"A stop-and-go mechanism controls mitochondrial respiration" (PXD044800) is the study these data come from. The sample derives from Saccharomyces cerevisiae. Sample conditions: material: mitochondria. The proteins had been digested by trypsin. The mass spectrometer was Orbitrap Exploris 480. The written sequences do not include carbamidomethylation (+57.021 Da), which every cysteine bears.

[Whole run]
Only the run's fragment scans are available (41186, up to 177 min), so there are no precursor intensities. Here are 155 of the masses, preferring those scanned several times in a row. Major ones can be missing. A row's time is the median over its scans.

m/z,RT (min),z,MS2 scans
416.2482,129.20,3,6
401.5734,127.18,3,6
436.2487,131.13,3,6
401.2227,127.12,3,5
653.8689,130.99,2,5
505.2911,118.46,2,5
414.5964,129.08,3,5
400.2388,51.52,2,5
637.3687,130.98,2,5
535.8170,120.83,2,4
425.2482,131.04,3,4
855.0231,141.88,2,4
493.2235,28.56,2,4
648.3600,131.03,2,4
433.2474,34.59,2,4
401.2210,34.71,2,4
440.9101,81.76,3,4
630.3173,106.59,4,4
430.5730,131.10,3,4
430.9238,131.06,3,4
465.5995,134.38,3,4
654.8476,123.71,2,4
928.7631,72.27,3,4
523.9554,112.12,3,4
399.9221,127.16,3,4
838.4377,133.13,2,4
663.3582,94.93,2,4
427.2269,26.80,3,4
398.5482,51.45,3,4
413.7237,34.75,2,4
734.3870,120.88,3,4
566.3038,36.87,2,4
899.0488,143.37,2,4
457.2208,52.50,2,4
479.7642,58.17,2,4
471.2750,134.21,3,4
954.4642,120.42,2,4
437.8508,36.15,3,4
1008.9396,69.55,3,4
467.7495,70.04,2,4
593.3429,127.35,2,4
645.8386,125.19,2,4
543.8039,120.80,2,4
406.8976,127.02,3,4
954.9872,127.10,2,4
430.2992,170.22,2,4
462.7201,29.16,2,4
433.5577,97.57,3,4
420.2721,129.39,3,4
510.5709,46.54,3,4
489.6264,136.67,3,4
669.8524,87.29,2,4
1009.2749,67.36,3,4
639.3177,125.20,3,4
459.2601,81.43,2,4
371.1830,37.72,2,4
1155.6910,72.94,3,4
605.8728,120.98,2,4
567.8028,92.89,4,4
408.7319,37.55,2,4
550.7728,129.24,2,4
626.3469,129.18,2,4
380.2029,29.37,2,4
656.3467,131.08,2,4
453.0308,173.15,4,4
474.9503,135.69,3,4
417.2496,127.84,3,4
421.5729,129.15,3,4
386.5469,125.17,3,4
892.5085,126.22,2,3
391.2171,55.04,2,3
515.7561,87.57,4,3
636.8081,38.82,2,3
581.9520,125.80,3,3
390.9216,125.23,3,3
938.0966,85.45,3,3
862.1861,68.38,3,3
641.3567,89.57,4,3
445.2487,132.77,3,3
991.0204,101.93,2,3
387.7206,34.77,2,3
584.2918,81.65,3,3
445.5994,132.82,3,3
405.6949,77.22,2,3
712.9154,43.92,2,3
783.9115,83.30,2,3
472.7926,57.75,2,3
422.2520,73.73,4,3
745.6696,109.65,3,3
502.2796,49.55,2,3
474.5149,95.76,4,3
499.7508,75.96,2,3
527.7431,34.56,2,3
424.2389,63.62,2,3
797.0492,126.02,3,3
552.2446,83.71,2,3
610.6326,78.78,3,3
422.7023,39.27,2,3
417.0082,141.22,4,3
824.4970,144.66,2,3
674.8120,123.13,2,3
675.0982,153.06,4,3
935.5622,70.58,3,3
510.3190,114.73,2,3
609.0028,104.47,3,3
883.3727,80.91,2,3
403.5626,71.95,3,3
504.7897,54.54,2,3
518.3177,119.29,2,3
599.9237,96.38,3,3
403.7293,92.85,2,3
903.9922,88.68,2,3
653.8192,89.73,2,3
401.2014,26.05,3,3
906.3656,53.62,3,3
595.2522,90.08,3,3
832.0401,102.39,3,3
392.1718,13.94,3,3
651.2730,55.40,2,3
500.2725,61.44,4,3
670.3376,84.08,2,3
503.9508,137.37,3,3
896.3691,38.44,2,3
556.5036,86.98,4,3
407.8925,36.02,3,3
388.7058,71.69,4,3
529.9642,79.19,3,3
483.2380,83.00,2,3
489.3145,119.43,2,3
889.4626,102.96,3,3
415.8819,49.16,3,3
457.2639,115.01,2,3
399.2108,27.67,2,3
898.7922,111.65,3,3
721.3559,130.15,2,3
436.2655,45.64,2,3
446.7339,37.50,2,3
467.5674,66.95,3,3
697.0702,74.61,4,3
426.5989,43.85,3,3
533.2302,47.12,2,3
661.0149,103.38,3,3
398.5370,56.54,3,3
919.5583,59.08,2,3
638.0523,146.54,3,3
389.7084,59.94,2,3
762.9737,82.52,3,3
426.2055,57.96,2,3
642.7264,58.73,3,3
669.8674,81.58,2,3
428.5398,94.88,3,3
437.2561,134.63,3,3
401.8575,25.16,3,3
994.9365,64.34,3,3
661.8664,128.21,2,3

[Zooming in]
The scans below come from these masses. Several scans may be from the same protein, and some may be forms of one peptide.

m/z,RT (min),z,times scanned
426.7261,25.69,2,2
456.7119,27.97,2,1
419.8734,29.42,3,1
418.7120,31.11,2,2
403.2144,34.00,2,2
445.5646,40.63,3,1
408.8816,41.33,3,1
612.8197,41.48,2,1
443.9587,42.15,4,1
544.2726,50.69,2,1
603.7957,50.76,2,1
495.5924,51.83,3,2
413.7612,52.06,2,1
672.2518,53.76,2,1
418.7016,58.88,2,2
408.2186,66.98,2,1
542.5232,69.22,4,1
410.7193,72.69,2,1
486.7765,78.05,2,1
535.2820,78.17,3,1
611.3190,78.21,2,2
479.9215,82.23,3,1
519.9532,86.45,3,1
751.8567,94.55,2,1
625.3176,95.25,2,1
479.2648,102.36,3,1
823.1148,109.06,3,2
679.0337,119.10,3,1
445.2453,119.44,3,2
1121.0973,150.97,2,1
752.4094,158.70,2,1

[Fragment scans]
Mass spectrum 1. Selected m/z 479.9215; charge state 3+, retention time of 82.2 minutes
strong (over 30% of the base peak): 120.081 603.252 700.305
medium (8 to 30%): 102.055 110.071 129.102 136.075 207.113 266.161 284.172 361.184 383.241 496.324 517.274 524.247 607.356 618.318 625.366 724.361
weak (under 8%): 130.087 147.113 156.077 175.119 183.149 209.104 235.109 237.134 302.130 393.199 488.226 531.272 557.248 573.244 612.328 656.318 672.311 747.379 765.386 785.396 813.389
Matches:
1. (-17.03)-QYRGDPIEIVHK (confidence 0.99)
From: DnaJ homolog 1, mitochondrial (MDJ1, P35191)
Ions assigned:
m/z 102.055: Imm-E
m/z 110.071: Imm-H
m/z 129.102: y1-H2O
m/z 130.087: y1-NH3
m/z 136.075: Imm-Y
m/z 147.113: y1
m/z 237.134: int VH
m/z 266.161: y2-H2O
m/z 284.172: y2
m/z 302.130: b5++
m/z 383.241: y3
m/z 488.226: b4
m/z 496.324: y4
m/z 603.252: b5
m/z 607.356: y5-H2O
m/z 625.366: y5
m/z 672.311: a6
m/z 700.305: b6
m/z 785.396: a7
m/z 813.389: b7

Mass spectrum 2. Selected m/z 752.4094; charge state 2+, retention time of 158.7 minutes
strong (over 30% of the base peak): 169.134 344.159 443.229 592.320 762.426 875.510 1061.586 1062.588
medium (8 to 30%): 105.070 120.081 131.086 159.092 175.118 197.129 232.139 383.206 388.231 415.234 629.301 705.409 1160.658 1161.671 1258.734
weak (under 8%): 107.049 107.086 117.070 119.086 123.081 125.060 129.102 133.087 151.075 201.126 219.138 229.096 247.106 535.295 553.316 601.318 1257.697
Matches:
1. (+27.99)-AFPVWLGIGFGVGR (confidence 0.90)
From: MICOS complex subunit MIC10 (MIC10, Q96VH5)
Ions assigned:
m/z 120.081: Imm-F
m/z 159.092: Imm-W
m/z 169.134: int PV-CO
m/z 175.118: y1
m/z 197.129: int PV
m/z 229.096: b2-H2O
m/z 232.139: y2
m/z 247.106: b2
m/z 344.159: b3
m/z 383.206: int PVW
m/z 388.231: y4
m/z 415.234: a4
m/z 443.229: b4
m/z 535.295: y5
m/z 553.316: int PVWLG
m/z 592.320: y6
m/z 629.301: b5
m/z 705.409: y7
m/z 762.426: y8
m/z 875.510: y9
m/z 1061.586: y10
m/z 1160.658: y11
m/z 1257.697: y12

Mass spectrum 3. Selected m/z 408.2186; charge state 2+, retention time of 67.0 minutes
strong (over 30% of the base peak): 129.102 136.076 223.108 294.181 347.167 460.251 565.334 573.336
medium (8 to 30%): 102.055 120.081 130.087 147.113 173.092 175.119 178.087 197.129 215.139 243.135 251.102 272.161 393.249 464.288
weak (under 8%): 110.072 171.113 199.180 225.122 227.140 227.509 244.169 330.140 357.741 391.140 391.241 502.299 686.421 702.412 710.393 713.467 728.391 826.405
Matches:
1. SYTAVFK (confidence 0.99)
From: External NADH-ubiquinone oxidoreductase 2, mitochondrial (NDE2, Q07500)
Ions assigned:
m/z 120.081: Imm-F
m/z 129.102: y1-H2O
m/z 130.087: y1-NH3
m/z 136.076: Imm-Y
m/z 147.113: y1
m/z 171.113: int AV
m/z 173.092: int TA
m/z 223.108: a2
m/z 251.102: b2
m/z 272.161: int TAV
m/z 294.181: y2
m/z 393.249: y3
m/z 464.288: y4
m/z 565.334: y5
m/z 710.393: y6-H2O
m/z 728.391: y6

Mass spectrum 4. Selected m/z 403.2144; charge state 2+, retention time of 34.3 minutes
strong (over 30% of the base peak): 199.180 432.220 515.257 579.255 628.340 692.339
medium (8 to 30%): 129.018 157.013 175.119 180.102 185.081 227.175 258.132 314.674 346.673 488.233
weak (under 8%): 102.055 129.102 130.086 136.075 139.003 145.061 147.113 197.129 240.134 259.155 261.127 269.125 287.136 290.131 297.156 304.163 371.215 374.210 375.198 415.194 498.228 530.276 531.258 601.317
Matches:
1. ILM(+15.99)GAER (confidence 0.99)
From: Mitochondrial inner membrane i-AAA protease supercomplex subunit YME1 (YME1, P32795)
Ions assigned:
m/z 102.055: Imm-E
m/z 175.119: y1
m/z 199.180: a2
m/z 227.175: b2
m/z 258.132: y5-CH4SO++
m/z 261.127: int LM(+15.99)
m/z 287.136: y2-NH3
m/z 290.131: y5++
m/z 304.163: y2
m/z 314.674: y6-CH4SO++
m/z 346.673: y6++
m/z 371.215: parent-CH4SO++
m/z 374.210: b3
m/z 375.198: y3
m/z 415.194: y4-NH3
m/z 432.220: y4
m/z 515.257: y5-CH4SO
m/z 579.255: y5
m/z 628.340: y6-CH4SO
m/z 692.339: y6

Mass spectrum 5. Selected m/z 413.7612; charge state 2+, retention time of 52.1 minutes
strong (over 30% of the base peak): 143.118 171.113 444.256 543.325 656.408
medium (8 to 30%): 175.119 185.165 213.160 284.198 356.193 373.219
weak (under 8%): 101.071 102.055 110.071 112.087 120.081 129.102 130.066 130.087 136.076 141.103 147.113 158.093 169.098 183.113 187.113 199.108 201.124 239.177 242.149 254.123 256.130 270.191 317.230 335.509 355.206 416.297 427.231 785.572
Matches:
1. AVIVAPTR (confidence 0.99)
From: ATP-dependent RNA helicase MSS116, mitochondrial (MSS116, P15424)
Ions assigned:
m/z 112.087: Imm-R-NH3
m/z 141.103: int AP-CO
m/z 143.118: a2
m/z 158.093: y1-NH3
m/z 169.098: int AP
m/z 171.113: b2
m/z 175.119: y1
m/z 185.165: int VI-CO
m/z 199.108: int PT
m/z 213.160: int VI
m/z 284.198: b3
m/z 355.206: y3-H2O
m/z 356.193: y3-NH3
m/z 373.219: y3
m/z 427.231: y4-NH3
m/z 444.256: y4
m/z 543.325: y5
m/z 656.408: y6

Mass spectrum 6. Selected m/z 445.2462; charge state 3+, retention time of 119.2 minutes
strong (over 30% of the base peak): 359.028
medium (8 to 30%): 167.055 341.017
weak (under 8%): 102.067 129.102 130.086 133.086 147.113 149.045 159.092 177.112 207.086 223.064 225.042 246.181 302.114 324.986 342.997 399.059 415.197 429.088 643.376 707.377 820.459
Matches:
1. WDIVLSNM(+15.99)LVK (confidence 0.90)
From: MICOS complex subunit MIC10 (MIC10, Q96VH5)
Ions assigned:
m/z 129.102: y1-H2O
m/z 130.086: y1-NH3
m/z 147.113: y1
m/z 159.092: Imm-W
m/z 246.181: y2
m/z 302.114: b2
m/z 415.197: b3
m/z 643.376: y6-CH4SO
m/z 707.377: y6
m/z 820.459: y7

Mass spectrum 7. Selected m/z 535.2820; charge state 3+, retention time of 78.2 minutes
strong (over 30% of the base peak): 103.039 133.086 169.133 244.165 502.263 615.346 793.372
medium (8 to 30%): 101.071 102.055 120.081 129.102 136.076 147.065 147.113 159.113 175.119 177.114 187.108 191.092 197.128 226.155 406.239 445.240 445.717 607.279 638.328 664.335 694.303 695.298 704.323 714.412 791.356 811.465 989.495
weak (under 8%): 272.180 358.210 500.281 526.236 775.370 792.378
Matches:
1. VSSKDFEPVIGSNPK (confidence 0.99)
From: Uncharacterized protein YKL065W-A (YKL065W-A, Q2V2P2)
Ions assigned:
m/z 102.055: Imm-E
m/z 120.081: Imm-F
m/z 129.102: y1-H2O
m/z 147.113: y1
m/z 159.113: a2
m/z 169.133: int PV-CO
m/z 187.108: b2
m/z 197.128: int PV
m/z 226.155: y2-H2O
m/z 244.165: y2
m/z 358.210: y3
m/z 406.239: y8++
m/z 445.240: y4
m/z 445.717: b8++
m/z 502.263: y5
m/z 615.346: y6
m/z 664.335: b6
m/z 714.412: y7
m/z 775.370: b7-H2O
m/z 793.372: b7
m/z 811.465: y8
m/z 989.495: b9

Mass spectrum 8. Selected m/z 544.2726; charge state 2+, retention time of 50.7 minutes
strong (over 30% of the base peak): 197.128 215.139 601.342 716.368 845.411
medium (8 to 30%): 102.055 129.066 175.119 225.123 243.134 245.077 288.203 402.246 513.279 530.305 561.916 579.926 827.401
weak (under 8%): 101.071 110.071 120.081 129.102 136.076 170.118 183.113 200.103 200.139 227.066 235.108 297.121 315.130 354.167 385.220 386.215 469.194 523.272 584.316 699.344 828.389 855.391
Matches:
1. EIEDAQNIR (confidence 0.99)
From: External NADH-ubiquinone oxidoreductase 2, mitochondrial (NDE2, Q07500)
Ions assigned:
m/z 101.071: Imm-Q
m/z 102.055: a1
m/z 175.119: y1
m/z 200.103: int AQ
m/z 215.139: a2
m/z 225.123: b2-H2O
m/z 227.066: int ED-H2O
m/z 243.134: b2
m/z 245.077: int ED
m/z 288.203: y2
m/z 315.130: int DAQ
m/z 354.167: b3-H2O
m/z 385.220: y3-NH3
m/z 402.246: y3
m/z 469.194: b4-H2O
m/z 513.279: y4-NH3
m/z 530.305: y4
m/z 584.316: y5-NH3
m/z 601.342: y5
m/z 699.344: y6-NH3
m/z 716.368: y6
m/z 827.401: y7-H2O
m/z 828.389: y7-NH3
m/z 845.411: y7

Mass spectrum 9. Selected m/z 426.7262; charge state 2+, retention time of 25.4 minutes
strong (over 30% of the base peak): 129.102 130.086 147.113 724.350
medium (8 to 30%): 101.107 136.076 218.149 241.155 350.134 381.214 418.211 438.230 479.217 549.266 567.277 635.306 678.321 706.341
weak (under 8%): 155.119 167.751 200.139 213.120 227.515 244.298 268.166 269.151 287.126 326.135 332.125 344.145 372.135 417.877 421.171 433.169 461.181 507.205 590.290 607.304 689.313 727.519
Matches:
1. KETFEAK (confidence 0.80)
From: Putative ATP-dependent RNA helicase ECM32 (ECM32, P32644), if the peptide is right
Ions assigned:
m/z 101.107: a1
m/z 129.102: y1-H2O
m/z 130.086: y1-NH3
m/z 147.113: y1
m/z 200.139: y2-H2O
m/z 218.149: y2
m/z 418.211: parent-NH3++
m/z 507.205: int ETFE
m/z 607.304: a5
m/z 635.306: b5
m/z 689.313: b6-NH3
m/z 706.341: b6
m/z 724.350: y6

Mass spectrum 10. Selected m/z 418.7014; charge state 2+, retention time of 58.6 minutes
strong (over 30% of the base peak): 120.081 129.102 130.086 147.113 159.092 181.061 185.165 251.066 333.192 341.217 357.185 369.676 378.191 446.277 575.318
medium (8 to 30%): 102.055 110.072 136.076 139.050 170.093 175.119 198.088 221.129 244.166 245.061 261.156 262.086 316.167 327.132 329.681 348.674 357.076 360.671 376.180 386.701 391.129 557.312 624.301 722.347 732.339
Matches: unidentified

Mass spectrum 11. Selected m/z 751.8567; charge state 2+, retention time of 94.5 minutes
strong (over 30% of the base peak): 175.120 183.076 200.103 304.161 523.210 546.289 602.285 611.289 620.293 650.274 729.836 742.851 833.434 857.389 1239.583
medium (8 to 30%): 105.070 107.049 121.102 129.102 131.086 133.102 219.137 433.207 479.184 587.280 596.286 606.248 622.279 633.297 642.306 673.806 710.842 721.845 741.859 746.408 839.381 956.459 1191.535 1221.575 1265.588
Matches: unassigned

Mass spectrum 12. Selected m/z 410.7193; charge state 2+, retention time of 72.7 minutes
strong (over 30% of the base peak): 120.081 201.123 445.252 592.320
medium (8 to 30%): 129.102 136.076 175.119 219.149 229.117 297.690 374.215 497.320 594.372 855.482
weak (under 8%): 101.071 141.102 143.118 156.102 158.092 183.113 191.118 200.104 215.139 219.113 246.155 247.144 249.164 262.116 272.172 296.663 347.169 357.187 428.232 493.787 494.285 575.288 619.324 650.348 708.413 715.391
Matches:
1. DLFAQAR (confidence 0.99)
From: Mitochondrial inner membrane i-AAA protease supercomplex subunit YME1 (YME1, P32795)
Ions assigned:
m/z 101.071: Imm-Q
m/z 120.081: Imm-F
m/z 158.092: y1-NH3
m/z 175.119: y1
m/z 191.118: int FA-CO
m/z 200.104: int AQ
m/z 201.123: a2
m/z 219.113: int FA
m/z 229.117: b2
m/z 246.155: y2
m/z 296.663: y5++
m/z 347.169: int FAQ
m/z 357.187: y3-NH3
m/z 374.215: y3
m/z 445.252: y4
m/z 575.288: b5
m/z 592.320: y5
Likely interfering peptide: KFVFNPPKPR, charge 3, m/z 410.58; its peaks: y2 272.172, y4 497.320, y5 594.372, y6 708.413, y7 855.482

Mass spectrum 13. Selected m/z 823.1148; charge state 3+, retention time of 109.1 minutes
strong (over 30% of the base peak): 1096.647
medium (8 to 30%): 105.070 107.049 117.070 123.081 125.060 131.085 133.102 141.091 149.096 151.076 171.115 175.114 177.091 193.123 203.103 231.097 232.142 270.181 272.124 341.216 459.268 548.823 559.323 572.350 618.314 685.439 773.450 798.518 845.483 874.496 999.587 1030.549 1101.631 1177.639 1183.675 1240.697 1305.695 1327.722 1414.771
Matches:
1. AAEVGRPQSQQTINLTTLVVGER (confidence 0.60)
From: Large ribosomal subunit protein uL1m (MRPL1, Q04599), if the peptide is right
Ions assigned:
m/z 272.124: b3
m/z 559.323: y5
m/z 618.314: b12-H2O++
m/z 773.450: y7
m/z 874.496: y8
m/z 1101.631: y10

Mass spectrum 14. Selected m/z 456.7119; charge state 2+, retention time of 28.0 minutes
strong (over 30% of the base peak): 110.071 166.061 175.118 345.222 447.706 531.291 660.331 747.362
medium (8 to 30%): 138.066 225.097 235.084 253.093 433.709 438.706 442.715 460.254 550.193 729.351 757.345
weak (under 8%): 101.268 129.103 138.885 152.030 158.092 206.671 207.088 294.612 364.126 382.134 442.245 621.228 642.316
Matches:
1. (+27.99)-HSEADAVR (confidence 0.90)
From: Mitochondrial inner membrane i-AAA protease supercomplex subunit YME1 (YME1, P32795)
Ions assigned:
m/z 110.071: Imm-H
m/z 138.066: a1
m/z 158.092: y1-NH3
m/z 166.061: b1
m/z 175.118: y1
m/z 225.097: a2
m/z 235.084: b2-H2O
m/z 253.093: b2
m/z 345.222: y3
m/z 364.126: b3-H2O
m/z 382.134: b3
m/z 442.245: y4-H2O
m/z 447.706: parent-H2O++
m/z 460.254: y4
m/z 531.291: y5
m/z 550.193: b5-H2O
m/z 621.228: b6-H2O
m/z 642.316: y6-H2O
m/z 660.331: y6
m/z 729.351: y7-H2O
m/z 747.362: y7

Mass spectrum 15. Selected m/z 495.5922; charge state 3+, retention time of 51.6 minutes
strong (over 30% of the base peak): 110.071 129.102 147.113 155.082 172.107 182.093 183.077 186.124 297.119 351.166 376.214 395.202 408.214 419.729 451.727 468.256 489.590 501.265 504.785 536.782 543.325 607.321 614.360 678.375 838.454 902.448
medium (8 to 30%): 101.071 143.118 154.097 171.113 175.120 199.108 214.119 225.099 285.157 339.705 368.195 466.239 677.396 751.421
Matches:
1. QANVAVSHAM(+15.99)LATR (confidence 0.90)
From: Mitochondrial inner membrane i-AAA protease supercomplex subunit YME1 (YME1, P32795)
Ions assigned:
m/z 101.071: a1
m/z 110.071: Imm-H
m/z 143.118: int VA-CO
m/z 171.113: int VA
m/z 172.107: a2
m/z 175.120: y1
m/z 182.093: b2-H2O
m/z 183.077: b2-NH3
m/z 186.124: int NV-CO
m/z 214.119: int NV
m/z 225.099: int SH
m/z 285.157: int ANV
m/z 297.119: b3-NH3
m/z 376.214: y7-CH4SO++
m/z 395.202: b4-H2O
m/z 408.214: y7++
m/z 419.729: y8-CH4SO++
m/z 451.727: y8++
m/z 466.239: b5-H2O
m/z 489.590: parent-H2O+++
m/z 501.265: y9++
m/z 504.785: y10-CH4SO++
m/z 536.782: y10++
m/z 543.325: y5-CH4SO
m/z 607.321: y5
m/z 614.360: y6-CH4SO
m/z 751.421: y7-CH4SO
m/z 838.454: y8-CH4SO
m/z 902.448: y8

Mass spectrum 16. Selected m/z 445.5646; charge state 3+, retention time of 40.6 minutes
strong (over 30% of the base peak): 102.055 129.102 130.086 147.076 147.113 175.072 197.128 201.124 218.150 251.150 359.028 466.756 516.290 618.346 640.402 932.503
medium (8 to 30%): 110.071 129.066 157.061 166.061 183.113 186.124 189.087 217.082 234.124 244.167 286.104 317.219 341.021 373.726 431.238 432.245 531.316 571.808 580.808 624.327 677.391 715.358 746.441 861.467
Matches:
1. SSEVADKSVDVAK (confidence 0.99)
From: Mitochondrial inner membrane i-AAA protease supercomplex subunit YME1 (YME1, P32795)
Ions assigned:
m/z 102.055: Imm-E
m/z 129.102: y1-H2O
m/z 130.086: y1-NH3
m/z 147.076: a2
m/z 147.113: y1
m/z 157.061: b2-H2O
m/z 175.072: b2
m/z 189.087: int SE-CO
m/z 201.124: y2-NH3
m/z 217.082: int SE
m/z 218.150: y2
m/z 286.104: b3-H2O
m/z 317.219: y3
m/z 373.726: y7++
m/z 431.238: y8++
m/z 432.245: y4
m/z 466.756: y9++
m/z 516.290: y10++
m/z 531.316: y5
m/z 571.808: y11-H2O++
m/z 580.808: y11++
m/z 618.346: y6
m/z 624.327: y12++
m/z 746.441: y7
m/z 861.467: y8
m/z 932.503: y9

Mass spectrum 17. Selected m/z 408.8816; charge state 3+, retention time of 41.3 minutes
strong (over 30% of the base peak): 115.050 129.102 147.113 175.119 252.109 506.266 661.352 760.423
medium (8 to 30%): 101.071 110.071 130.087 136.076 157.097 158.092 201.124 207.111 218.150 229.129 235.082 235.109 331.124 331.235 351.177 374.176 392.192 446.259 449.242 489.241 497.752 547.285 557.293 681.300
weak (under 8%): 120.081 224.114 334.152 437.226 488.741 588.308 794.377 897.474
Matches:
1. GGVNHVSQDLAK (confidence 0.99)
From: Protein FMP32, mitochondrial (FMP32, P43557)
Ions assigned:
m/z 101.071: Imm-Q
m/z 110.071: Imm-H
m/z 115.050: b2
m/z 129.102: y1-H2O
m/z 130.087: y1-NH3
m/z 147.113: y1
m/z 157.097: int GV
m/z 201.124: y2-NH3
m/z 218.150: y2
m/z 224.114: int NH-CO
m/z 252.109: int NH
m/z 331.124: int SQD
m/z 331.235: y3
m/z 351.177: int VNH
m/z 446.259: y4
m/z 449.242: y8++
m/z 497.752: y9-NH3++
m/z 506.266: y9++
m/z 547.285: y10-NH3++
m/z 557.293: y5-NH3
m/z 661.352: y6
m/z 760.423: y7
m/z 897.474: y8

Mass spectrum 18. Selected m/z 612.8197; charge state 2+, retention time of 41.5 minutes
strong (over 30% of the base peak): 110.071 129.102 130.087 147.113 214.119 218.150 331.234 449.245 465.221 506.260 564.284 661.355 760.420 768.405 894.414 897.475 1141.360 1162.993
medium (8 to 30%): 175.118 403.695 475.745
Same neutral mass as scan 17, in a different charge state and at about the same time. Shared peaks include scan 17's y1, y2, y3, y6, y7, y8, y8++ and y9++.
Matches:
1. GGVNHVSQDLAK (confidence 0.99)
From: Protein FMP32, mitochondrial (FMP32, P43557)
Ions assigned:
m/z 110.071: Imm-H
m/z 129.102: y1-H2O
m/z 130.087: y1-NH3
m/z 147.113: y1
m/z 214.119: b3
m/z 218.150: y2
m/z 331.234: y3
m/z 449.245: y8++
m/z 465.221: b5
m/z 506.260: y9++
m/z 564.284: b6
m/z 661.355: y6
m/z 760.420: y7
m/z 894.414: b9
m/z 897.475: y8

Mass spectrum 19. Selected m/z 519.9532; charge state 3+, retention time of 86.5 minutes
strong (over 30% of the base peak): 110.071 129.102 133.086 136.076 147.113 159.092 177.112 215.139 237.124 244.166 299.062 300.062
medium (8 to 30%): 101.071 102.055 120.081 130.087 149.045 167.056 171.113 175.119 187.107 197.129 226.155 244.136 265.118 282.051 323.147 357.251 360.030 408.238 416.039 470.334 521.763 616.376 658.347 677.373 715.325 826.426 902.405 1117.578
Matches:
1. LGQHIGAM(+15.99)TYLLPK (confidence 0.90)
From: ABC1 family protein MCP2 (MCP2, Q06567)
Ions assigned:
m/z 101.071: Imm-Q
m/z 110.071: Imm-H
m/z 129.102: y1-H2O
m/z 130.087: y1-NH3
m/z 136.076: Imm-Y
m/z 147.113: y1
m/z 171.113: b2
m/z 226.155: y2-H2O
m/z 244.166: y2
m/z 323.147: int GQH
m/z 357.251: y3
m/z 470.334: y4
m/z 616.376: y5-NH3
m/z 677.373: b7

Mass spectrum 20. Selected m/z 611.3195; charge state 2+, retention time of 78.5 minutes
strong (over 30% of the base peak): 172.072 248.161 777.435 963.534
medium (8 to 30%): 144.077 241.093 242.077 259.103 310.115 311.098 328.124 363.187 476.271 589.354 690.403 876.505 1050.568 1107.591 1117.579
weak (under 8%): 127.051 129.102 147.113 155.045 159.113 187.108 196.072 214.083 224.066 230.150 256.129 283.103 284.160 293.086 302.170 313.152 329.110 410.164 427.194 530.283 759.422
Matches:
1. NGSSVSTILDTK (confidence 0.99)
From: MICOS complex subunit MIC10 (MIC10, Q96VH5)
Ions assigned:
m/z 129.102: y1-H2O
m/z 144.077: a2
m/z 147.113: y1
m/z 155.045: b2-NH3
m/z 159.113: int SV-CO
m/z 172.072: b2
m/z 187.108: int SV
m/z 230.150: y2-H2O
m/z 241.093: b3-H2O
m/z 242.077: b3-NH3
m/z 248.161: y2
m/z 259.103: b3
m/z 284.160: int STI-H2O
m/z 302.170: int STI
m/z 328.124: b4-H2O
m/z 329.110: b4-NH3
m/z 363.187: y3
m/z 427.194: b5-H2O
m/z 476.271: y4
m/z 589.354: y5
m/z 690.403: y6
m/z 759.422: y7-H2O
m/z 777.435: y7
m/z 876.505: y8
m/z 963.534: y9
m/z 1050.568: y10
m/z 1107.591: y11

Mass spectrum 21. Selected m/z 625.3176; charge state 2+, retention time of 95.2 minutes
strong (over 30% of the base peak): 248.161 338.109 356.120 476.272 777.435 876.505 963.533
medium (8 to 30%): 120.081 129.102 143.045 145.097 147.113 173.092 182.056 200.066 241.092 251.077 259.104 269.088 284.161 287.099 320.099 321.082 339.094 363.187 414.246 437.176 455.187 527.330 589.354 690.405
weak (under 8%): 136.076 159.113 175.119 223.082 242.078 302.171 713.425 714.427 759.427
Against scan 20, the neutral mass is about 28.00 Da heavier. Recurring here: that scan's y2, y3, y4, y5, y6, y7, y8 and y9. Moved by the same mass: that scan's b2 to 200.066, b3 to 287.099.
Matches:
1. (+27.99)-NGSSVSTILDTK (confidence 0.90)
From: MICOS complex subunit MIC10 (MIC10, Q96VH5)
Ions assigned:
m/z 129.102: y1-H2O
m/z 143.045: b1
m/z 147.113: y1
m/z 182.056: b2-H2O
m/z 200.066: b2
m/z 248.161: y2
m/z 259.104: a3
m/z 269.088: b3-H2O
m/z 284.161: int STI-H2O
m/z 287.099: b3
m/z 302.171: int STI
m/z 356.120: b4-H2O
m/z 363.187: y3
m/z 455.187: b5-H2O
m/z 476.272: y4
m/z 589.354: y5
m/z 690.405: y6
m/z 759.427: y7-H2O
m/z 777.435: y7
m/z 876.505: y8
m/z 963.533: y9

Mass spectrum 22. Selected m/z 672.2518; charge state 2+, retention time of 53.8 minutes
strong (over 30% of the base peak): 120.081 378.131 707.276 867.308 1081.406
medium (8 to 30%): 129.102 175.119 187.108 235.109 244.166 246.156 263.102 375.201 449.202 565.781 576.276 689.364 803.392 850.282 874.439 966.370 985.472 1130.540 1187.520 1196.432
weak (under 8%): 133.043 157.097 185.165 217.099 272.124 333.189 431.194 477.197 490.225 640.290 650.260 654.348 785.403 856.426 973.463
Matches:
1. FDDVCGCDEAR (confidence 0.99)
From: Mitochondrial inner membrane i-AAA protease supercomplex subunit YME1 (YME1, P32795)
Ions assigned:
m/z 120.081: Imm-F
m/z 133.043: Imm-C(cam)
m/z 175.119: y1
m/z 235.109: a2
m/z 246.156: y2
m/z 263.102: b2
m/z 375.201: y3
m/z 378.131: b3
m/z 449.202: a4
m/z 477.197: b4
m/z 490.225: y4
m/z 650.260: y5
m/z 707.276: y6
m/z 850.282: y7-NH3
m/z 867.308: y7
m/z 966.370: y8
m/z 1081.406: y9
m/z 1196.432: y10

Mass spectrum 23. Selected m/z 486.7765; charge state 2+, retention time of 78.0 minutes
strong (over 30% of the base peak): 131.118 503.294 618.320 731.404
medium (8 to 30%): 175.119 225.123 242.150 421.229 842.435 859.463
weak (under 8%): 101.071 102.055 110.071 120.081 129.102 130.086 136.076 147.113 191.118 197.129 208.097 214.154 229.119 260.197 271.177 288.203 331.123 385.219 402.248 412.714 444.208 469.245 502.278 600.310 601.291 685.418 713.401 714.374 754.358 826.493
Matches:
1. LQLDTNLR (confidence 0.99)
From: Mitochondrial RNA-splicing protein MRS4 (MRS4, P23500)
Ions assigned:
m/z 101.071: Imm-Q
m/z 175.119: y1
m/z 214.154: a2
m/z 225.123: b2-NH3
m/z 229.119: int LD
m/z 242.150: b2
m/z 271.177: y2-NH3
m/z 288.203: y2
m/z 331.123: int DTN
m/z 385.219: y3-NH3
m/z 402.248: y3
m/z 421.229: y7-H2O++
m/z 444.208: int LDTN
m/z 503.294: y4
m/z 600.310: y5-H2O
m/z 601.291: y5-NH3
m/z 618.320: y5
m/z 713.401: y6-H2O
m/z 714.374: y6-NH3
m/z 731.404: y6
m/z 842.435: y7-NH3
m/z 859.463: y7

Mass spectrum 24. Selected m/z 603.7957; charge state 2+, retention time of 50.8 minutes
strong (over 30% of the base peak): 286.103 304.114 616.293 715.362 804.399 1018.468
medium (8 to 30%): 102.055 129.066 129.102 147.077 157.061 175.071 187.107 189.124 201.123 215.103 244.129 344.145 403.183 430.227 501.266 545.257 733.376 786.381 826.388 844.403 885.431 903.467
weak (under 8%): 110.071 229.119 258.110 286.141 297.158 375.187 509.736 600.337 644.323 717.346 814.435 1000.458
Relative to scan 16, the neutral mass is about 128.10 Da lighter. The peaks in common include that scan's b2. Moved by the same mass: that scan's y3 to 189.124 (y2 here), y8 to 733.376 (y7 here), y9 to 804.399 (y8 here).
Matches:
1. SSEVADKSVDVA (confidence 0.99)
From: Mitochondrial inner membrane i-AAA protease supercomplex subunit YME1 (YME1, P32795)
Ions assigned:
m/z 102.055: Imm-E
m/z 147.077: a2
m/z 157.061: b2-H2O
m/z 175.071: b2
m/z 187.107: int SV
m/z 189.124: y2
m/z 201.123: int EV-CO
m/z 215.103: int VD
m/z 229.119: int EV
m/z 244.129: int DK
m/z 286.103: b3-H2O
m/z 286.141: y3-H2O
m/z 304.114: b3
m/z 375.187: a4
m/z 403.183: b4
m/z 430.227: int DKSV
m/z 509.736: b10++
m/z 600.337: y6-H2O
m/z 715.362: y7-H2O
m/z 717.346: b7
m/z 733.376: y7
m/z 804.399: y8
m/z 885.431: b9-H2O
m/z 903.467: y9
m/z 1000.458: b10-H2O
m/z 1018.468: b10

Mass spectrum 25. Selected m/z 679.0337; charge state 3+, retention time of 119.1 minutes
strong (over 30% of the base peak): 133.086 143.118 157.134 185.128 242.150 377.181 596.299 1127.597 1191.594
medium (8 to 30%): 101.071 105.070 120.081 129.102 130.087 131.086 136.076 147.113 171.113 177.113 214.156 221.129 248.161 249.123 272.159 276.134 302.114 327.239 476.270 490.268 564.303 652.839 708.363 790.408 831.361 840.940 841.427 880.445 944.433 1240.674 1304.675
Matches:
1. ALGITFQLPEM(+15.99)DKVDITK (confidence 0.99)
From: Mitochondrial inner membrane i-AAA protease supercomplex subunit YME1 (YME1, P32795)
Ions assigned:
m/z 101.071: Imm-Q
m/z 120.081: Imm-F
m/z 129.102: y1-H2O
m/z 130.087: y1-NH3
m/z 143.118: int LG-CO
m/z 147.113: y1
m/z 157.134: a2
m/z 171.113: int LG
m/z 185.128: b2
m/z 214.156: a3
m/z 221.129: int TF-CO
m/z 242.150: b3
m/z 248.161: y2
m/z 249.123: int TF
m/z 272.159: int GIT
m/z 276.134: int FQ
m/z 377.181: int TFQ
m/z 476.270: y4
m/z 490.268: int ITFQ
m/z 564.303: y10-CH4SO++
m/z 596.299: y10++
m/z 652.839: y11++
m/z 708.363: y12-NH3++
m/z 790.408: y13++
m/z 840.940: y14++
m/z 1127.597: y10-CH4SO
m/z 1191.594: y10
m/z 1240.674: y11-CH4SO
m/z 1304.675: y11

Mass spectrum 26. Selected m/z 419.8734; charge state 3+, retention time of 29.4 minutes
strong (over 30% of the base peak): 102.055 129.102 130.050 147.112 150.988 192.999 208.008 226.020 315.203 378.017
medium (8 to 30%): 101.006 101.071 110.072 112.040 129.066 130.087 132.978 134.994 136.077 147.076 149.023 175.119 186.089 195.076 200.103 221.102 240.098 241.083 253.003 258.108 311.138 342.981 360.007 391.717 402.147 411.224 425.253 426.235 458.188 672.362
Matches:
1. (+42.01)-SEQAQTQQPAK (confidence 0.98)
From: MICOS complex subunit MIC10 (MIC10, Q96VH5)
Ions assigned:
m/z 101.071: Imm-Q
m/z 102.055: a1
m/z 129.102: y1-H2O
m/z 130.050: b1
m/z 130.087: y1-NH3
m/z 147.112: y1
m/z 241.083: b2-H2O
m/z 315.203: y3
m/z 425.253: y4-H2O
m/z 426.235: y4-NH3
m/z 458.188: b4
m/z 672.362: y6

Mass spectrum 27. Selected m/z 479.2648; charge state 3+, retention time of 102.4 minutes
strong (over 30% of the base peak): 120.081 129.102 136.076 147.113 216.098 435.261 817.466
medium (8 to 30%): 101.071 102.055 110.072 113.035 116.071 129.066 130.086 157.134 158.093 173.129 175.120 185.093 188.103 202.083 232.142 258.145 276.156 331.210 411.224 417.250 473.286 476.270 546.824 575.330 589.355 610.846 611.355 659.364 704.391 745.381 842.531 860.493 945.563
Matches:
1. TNAGFKLDLSLEK (confidence 0.99)
From: Protein FMP32, mitochondrial (FMP32, P43557)
Ions assigned:
m/z 101.071: int AG-CO
m/z 102.055: Imm-E
m/z 120.081: Imm-F
m/z 129.066: int AG
m/z 129.102: y1-H2O
m/z 130.086: y1-NH3
m/z 147.113: y1
m/z 188.103: a2
m/z 216.098: b2
m/z 258.145: y2-H2O
m/z 276.156: y2
m/z 473.286: y8++
m/z 476.270: y4
m/z 546.824: y9++
m/z 575.330: y10++
m/z 589.355: y5
m/z 610.846: y11++
m/z 659.364: y12-NH3++
m/z 704.391: y6
m/z 817.466: y7
m/z 945.563: y8

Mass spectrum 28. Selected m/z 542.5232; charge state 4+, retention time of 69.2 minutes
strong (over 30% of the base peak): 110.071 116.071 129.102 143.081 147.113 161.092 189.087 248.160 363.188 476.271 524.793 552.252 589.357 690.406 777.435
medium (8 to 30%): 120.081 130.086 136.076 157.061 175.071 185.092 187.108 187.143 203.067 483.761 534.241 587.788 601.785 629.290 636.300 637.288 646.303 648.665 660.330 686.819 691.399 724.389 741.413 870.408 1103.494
Relative to scan 20, the neutral mass is about 945.44 Da heavier. The peaks in common include that scan's y1, y2, y3, y4, y5, y6 and y7.
Matches:
1. STPSKDSNKN(+0.98)GSSVSTILDTK (confidence 0.65)
2. STPSKDSN(+0.98)KNGSSVSTILDTK (confidence 0.10)
The peaks do not settle the modification site.
From: MICOS complex subunit MIC10 (MIC10, Q96VH5), if the peptide is right
Ions assigned under the best match:
m/z 116.071: y2-NH3++
m/z 129.102: y1-H2O
m/z 130.086: y1-NH3
m/z 147.113: y1
m/z 157.061: int SS-H2O
m/z 161.092: a2
m/z 175.071: int SS
m/z 185.092: int PS
m/z 187.108: int SV
m/z 189.087: b2
m/z 203.067: int DS
m/z 248.160: y2
m/z 363.188: y3
m/z 476.271: y4
m/z 589.357: y5
m/z 629.290: int PSKDSN
m/z 637.288: b13-H2O++
m/z 660.330: y19+++
m/z 686.819: b14-H2O++
m/z 690.406: y6
m/z 777.435: y7

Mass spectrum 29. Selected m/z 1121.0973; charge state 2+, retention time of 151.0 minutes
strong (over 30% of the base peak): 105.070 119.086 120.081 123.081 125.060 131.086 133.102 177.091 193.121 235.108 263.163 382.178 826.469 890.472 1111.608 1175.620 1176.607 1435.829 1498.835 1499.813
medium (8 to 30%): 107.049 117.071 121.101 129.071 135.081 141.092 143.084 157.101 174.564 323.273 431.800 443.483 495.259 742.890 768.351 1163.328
Matches:
1. SFFLFTPLLPSTPVGTIEM(+15.99)K (confidence 0.90)
From: External NADH-ubiquinone oxidoreductase 2, mitochondrial (NDE2, Q07500)
Ions assigned:
m/z 120.081: Imm-F
m/z 235.108: b2
m/z 382.178: b3
m/z 495.259: b4
m/z 826.469: y8-CH4SO
m/z 890.472: y8
m/z 1111.608: y11-CH4SO
m/z 1175.620: y11
m/z 1498.835: y14

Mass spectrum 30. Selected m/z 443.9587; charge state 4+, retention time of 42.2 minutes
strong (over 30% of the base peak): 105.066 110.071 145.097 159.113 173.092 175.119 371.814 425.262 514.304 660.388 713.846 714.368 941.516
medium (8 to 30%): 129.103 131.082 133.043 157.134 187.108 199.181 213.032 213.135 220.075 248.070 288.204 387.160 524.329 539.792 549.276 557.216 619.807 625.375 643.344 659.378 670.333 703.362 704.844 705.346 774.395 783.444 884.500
Matches:
1. VSCSTCHGTGTTVHIR (confidence 0.99)
From: DnaJ homolog 1, mitochondrial (MDJ1, P35191)
Ions assigned:
m/z 110.071: Imm-H
m/z 133.043: Imm-C(cam)
m/z 159.113: a2
m/z 175.119: y1
m/z 187.108: b2
m/z 213.135: y3++
m/z 220.075: int SC-CO
m/z 248.070: int SC
m/z 288.204: y2
m/z 425.262: y3
m/z 524.329: y4
m/z 539.792: y10++
m/z 619.807: y11++
m/z 625.375: y5
m/z 670.333: y12++
m/z 704.844: y13-H2O++
m/z 705.346: y13-H2O++ 13C
m/z 713.846: y13++
m/z 783.444: y7
m/z 884.500: y8
m/z 941.516: y9

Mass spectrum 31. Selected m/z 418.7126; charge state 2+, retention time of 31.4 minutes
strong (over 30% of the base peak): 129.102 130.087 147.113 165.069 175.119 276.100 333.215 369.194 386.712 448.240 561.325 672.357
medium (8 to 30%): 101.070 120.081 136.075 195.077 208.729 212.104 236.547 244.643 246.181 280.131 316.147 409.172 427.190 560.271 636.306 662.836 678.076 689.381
Matches:
1. M(+15.99)QIDSVK (confidence 0.99)
From: Protein FMP32, mitochondrial (FMP32, P43557)
Ions assigned:
m/z 101.070: Imm-Q
m/z 129.102: y1-H2O
m/z 130.087: y1-NH3
m/z 147.113: y1
m/z 212.104: b2-CH4SO
m/z 246.181: y2
m/z 276.100: b2
m/z 333.215: y3
m/z 386.712: parent-CH4SO++
m/z 448.240: y4
m/z 561.325: y5
m/z 672.357: y6-NH3
m/z 689.381: y6

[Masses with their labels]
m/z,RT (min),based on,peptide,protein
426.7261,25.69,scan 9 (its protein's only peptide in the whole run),KETFEAK (uncertain),"ECM32, if the peptide is right (rests on one peptide)"
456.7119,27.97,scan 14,(+27.99)-HSEADAVR,YME1
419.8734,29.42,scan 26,(+42.01)-SEQAQTQQPAK,MIC10
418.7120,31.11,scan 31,M(+15.99)QIDSVK,FMP32
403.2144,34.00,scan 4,ILM(+15.99)GAER,YME1
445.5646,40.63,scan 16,SSEVADKSVDVAK,YME1
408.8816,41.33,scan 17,GGVNHVSQDLAK,FMP32
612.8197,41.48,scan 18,GGVNHVSQDLAK,FMP32
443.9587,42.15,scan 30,VSCSTCHGTGTTVHIR,MDJ1
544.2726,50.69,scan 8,EIEDAQNIR,NDE2
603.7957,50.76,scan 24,SSEVADKSVDVA,YME1
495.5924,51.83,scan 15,QANVAVSHAM(+15.99)LATR,YME1
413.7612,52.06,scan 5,AVIVAPTR,MSS116
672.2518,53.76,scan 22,FDDVCGCDEAR,YME1
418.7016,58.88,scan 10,not assigned,-
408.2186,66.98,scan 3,SYTAVFK,NDE2
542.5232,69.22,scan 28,STPSKDSNKN(+0.98)GSSVSTILDTK (uncertain),"MIC10, if the peptide is right"
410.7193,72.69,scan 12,DLFAQAR,YME1
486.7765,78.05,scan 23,LQLDTNLR,MRS4
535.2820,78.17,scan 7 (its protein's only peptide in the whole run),VSSKDFEPVIGSNPK,YKL065W-A (rests on one peptide)
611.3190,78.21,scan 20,NGSSVSTILDTK,MIC10
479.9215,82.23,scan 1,(-17.03)-QYRGDPIEIVHK,MDJ1
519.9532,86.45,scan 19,LGQHIGAM(+15.99)TYLLPK,MCP2
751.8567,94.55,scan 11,not assigned,-
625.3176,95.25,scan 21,(+27.99)-NGSSVSTILDTK,MIC10
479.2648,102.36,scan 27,TNAGFKLDLSLEK,FMP32
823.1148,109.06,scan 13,AAEVGRPQSQQTINLTTLVVGER (uncertain),"MRPL1, if the peptide is right"
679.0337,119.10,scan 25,ALGITFQLPEM(+15.99)DKVDITK,YME1
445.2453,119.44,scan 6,WDIVLSNM(+15.99)LVK,MIC10
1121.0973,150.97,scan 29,SFFLFTPLLPSTPVGTIEM(+15.99)K,NDE2
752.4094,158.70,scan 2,(+27.99)-AFPVWLGIGFGVGR,MIC10

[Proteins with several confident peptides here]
- Scans 1 and 30: 2 peptides of DnaJ homolog 1, mitochondrial (MDJ1, P35191). These scans cover residues 196-207 and 245-260 of its 511 residues.
- Scans 2, 6, 20, 21 and 26: 4 peptides of MICOS complex subunit MIC10 (MIC10, Q96VH5). These scans cover residues 2-12, 22-44 and 64-77 of its 97 residues. Scan 28 may belong here too.
- Scans 3, 8 and 29: 3 peptides of External NADH-ubiquinone oxidoreductase 2, mitochondrial (NDE2, Q07500). These scans cover residues 44-50, 130-149 and 228-236 of its 545 residues.
- Scans 4, 12, 14, 15, 16, 22, 24 and 25: 8 peptides of Mitochondrial inner membrane i-AAA protease supercomplex subunit YME1 (YME1, P32795). These scans cover residues 94-107, 166-173, 263-275, 280-290, 364-370, 518-524 and 568-585 of its 747 residues.
- Scans 17, 18, 27 and 31: 3 peptides of Protein FMP32, mitochondrial (FMP32, P43557). These scans cover residues 64-75, 133-145 and 175-181 of its 207 residues.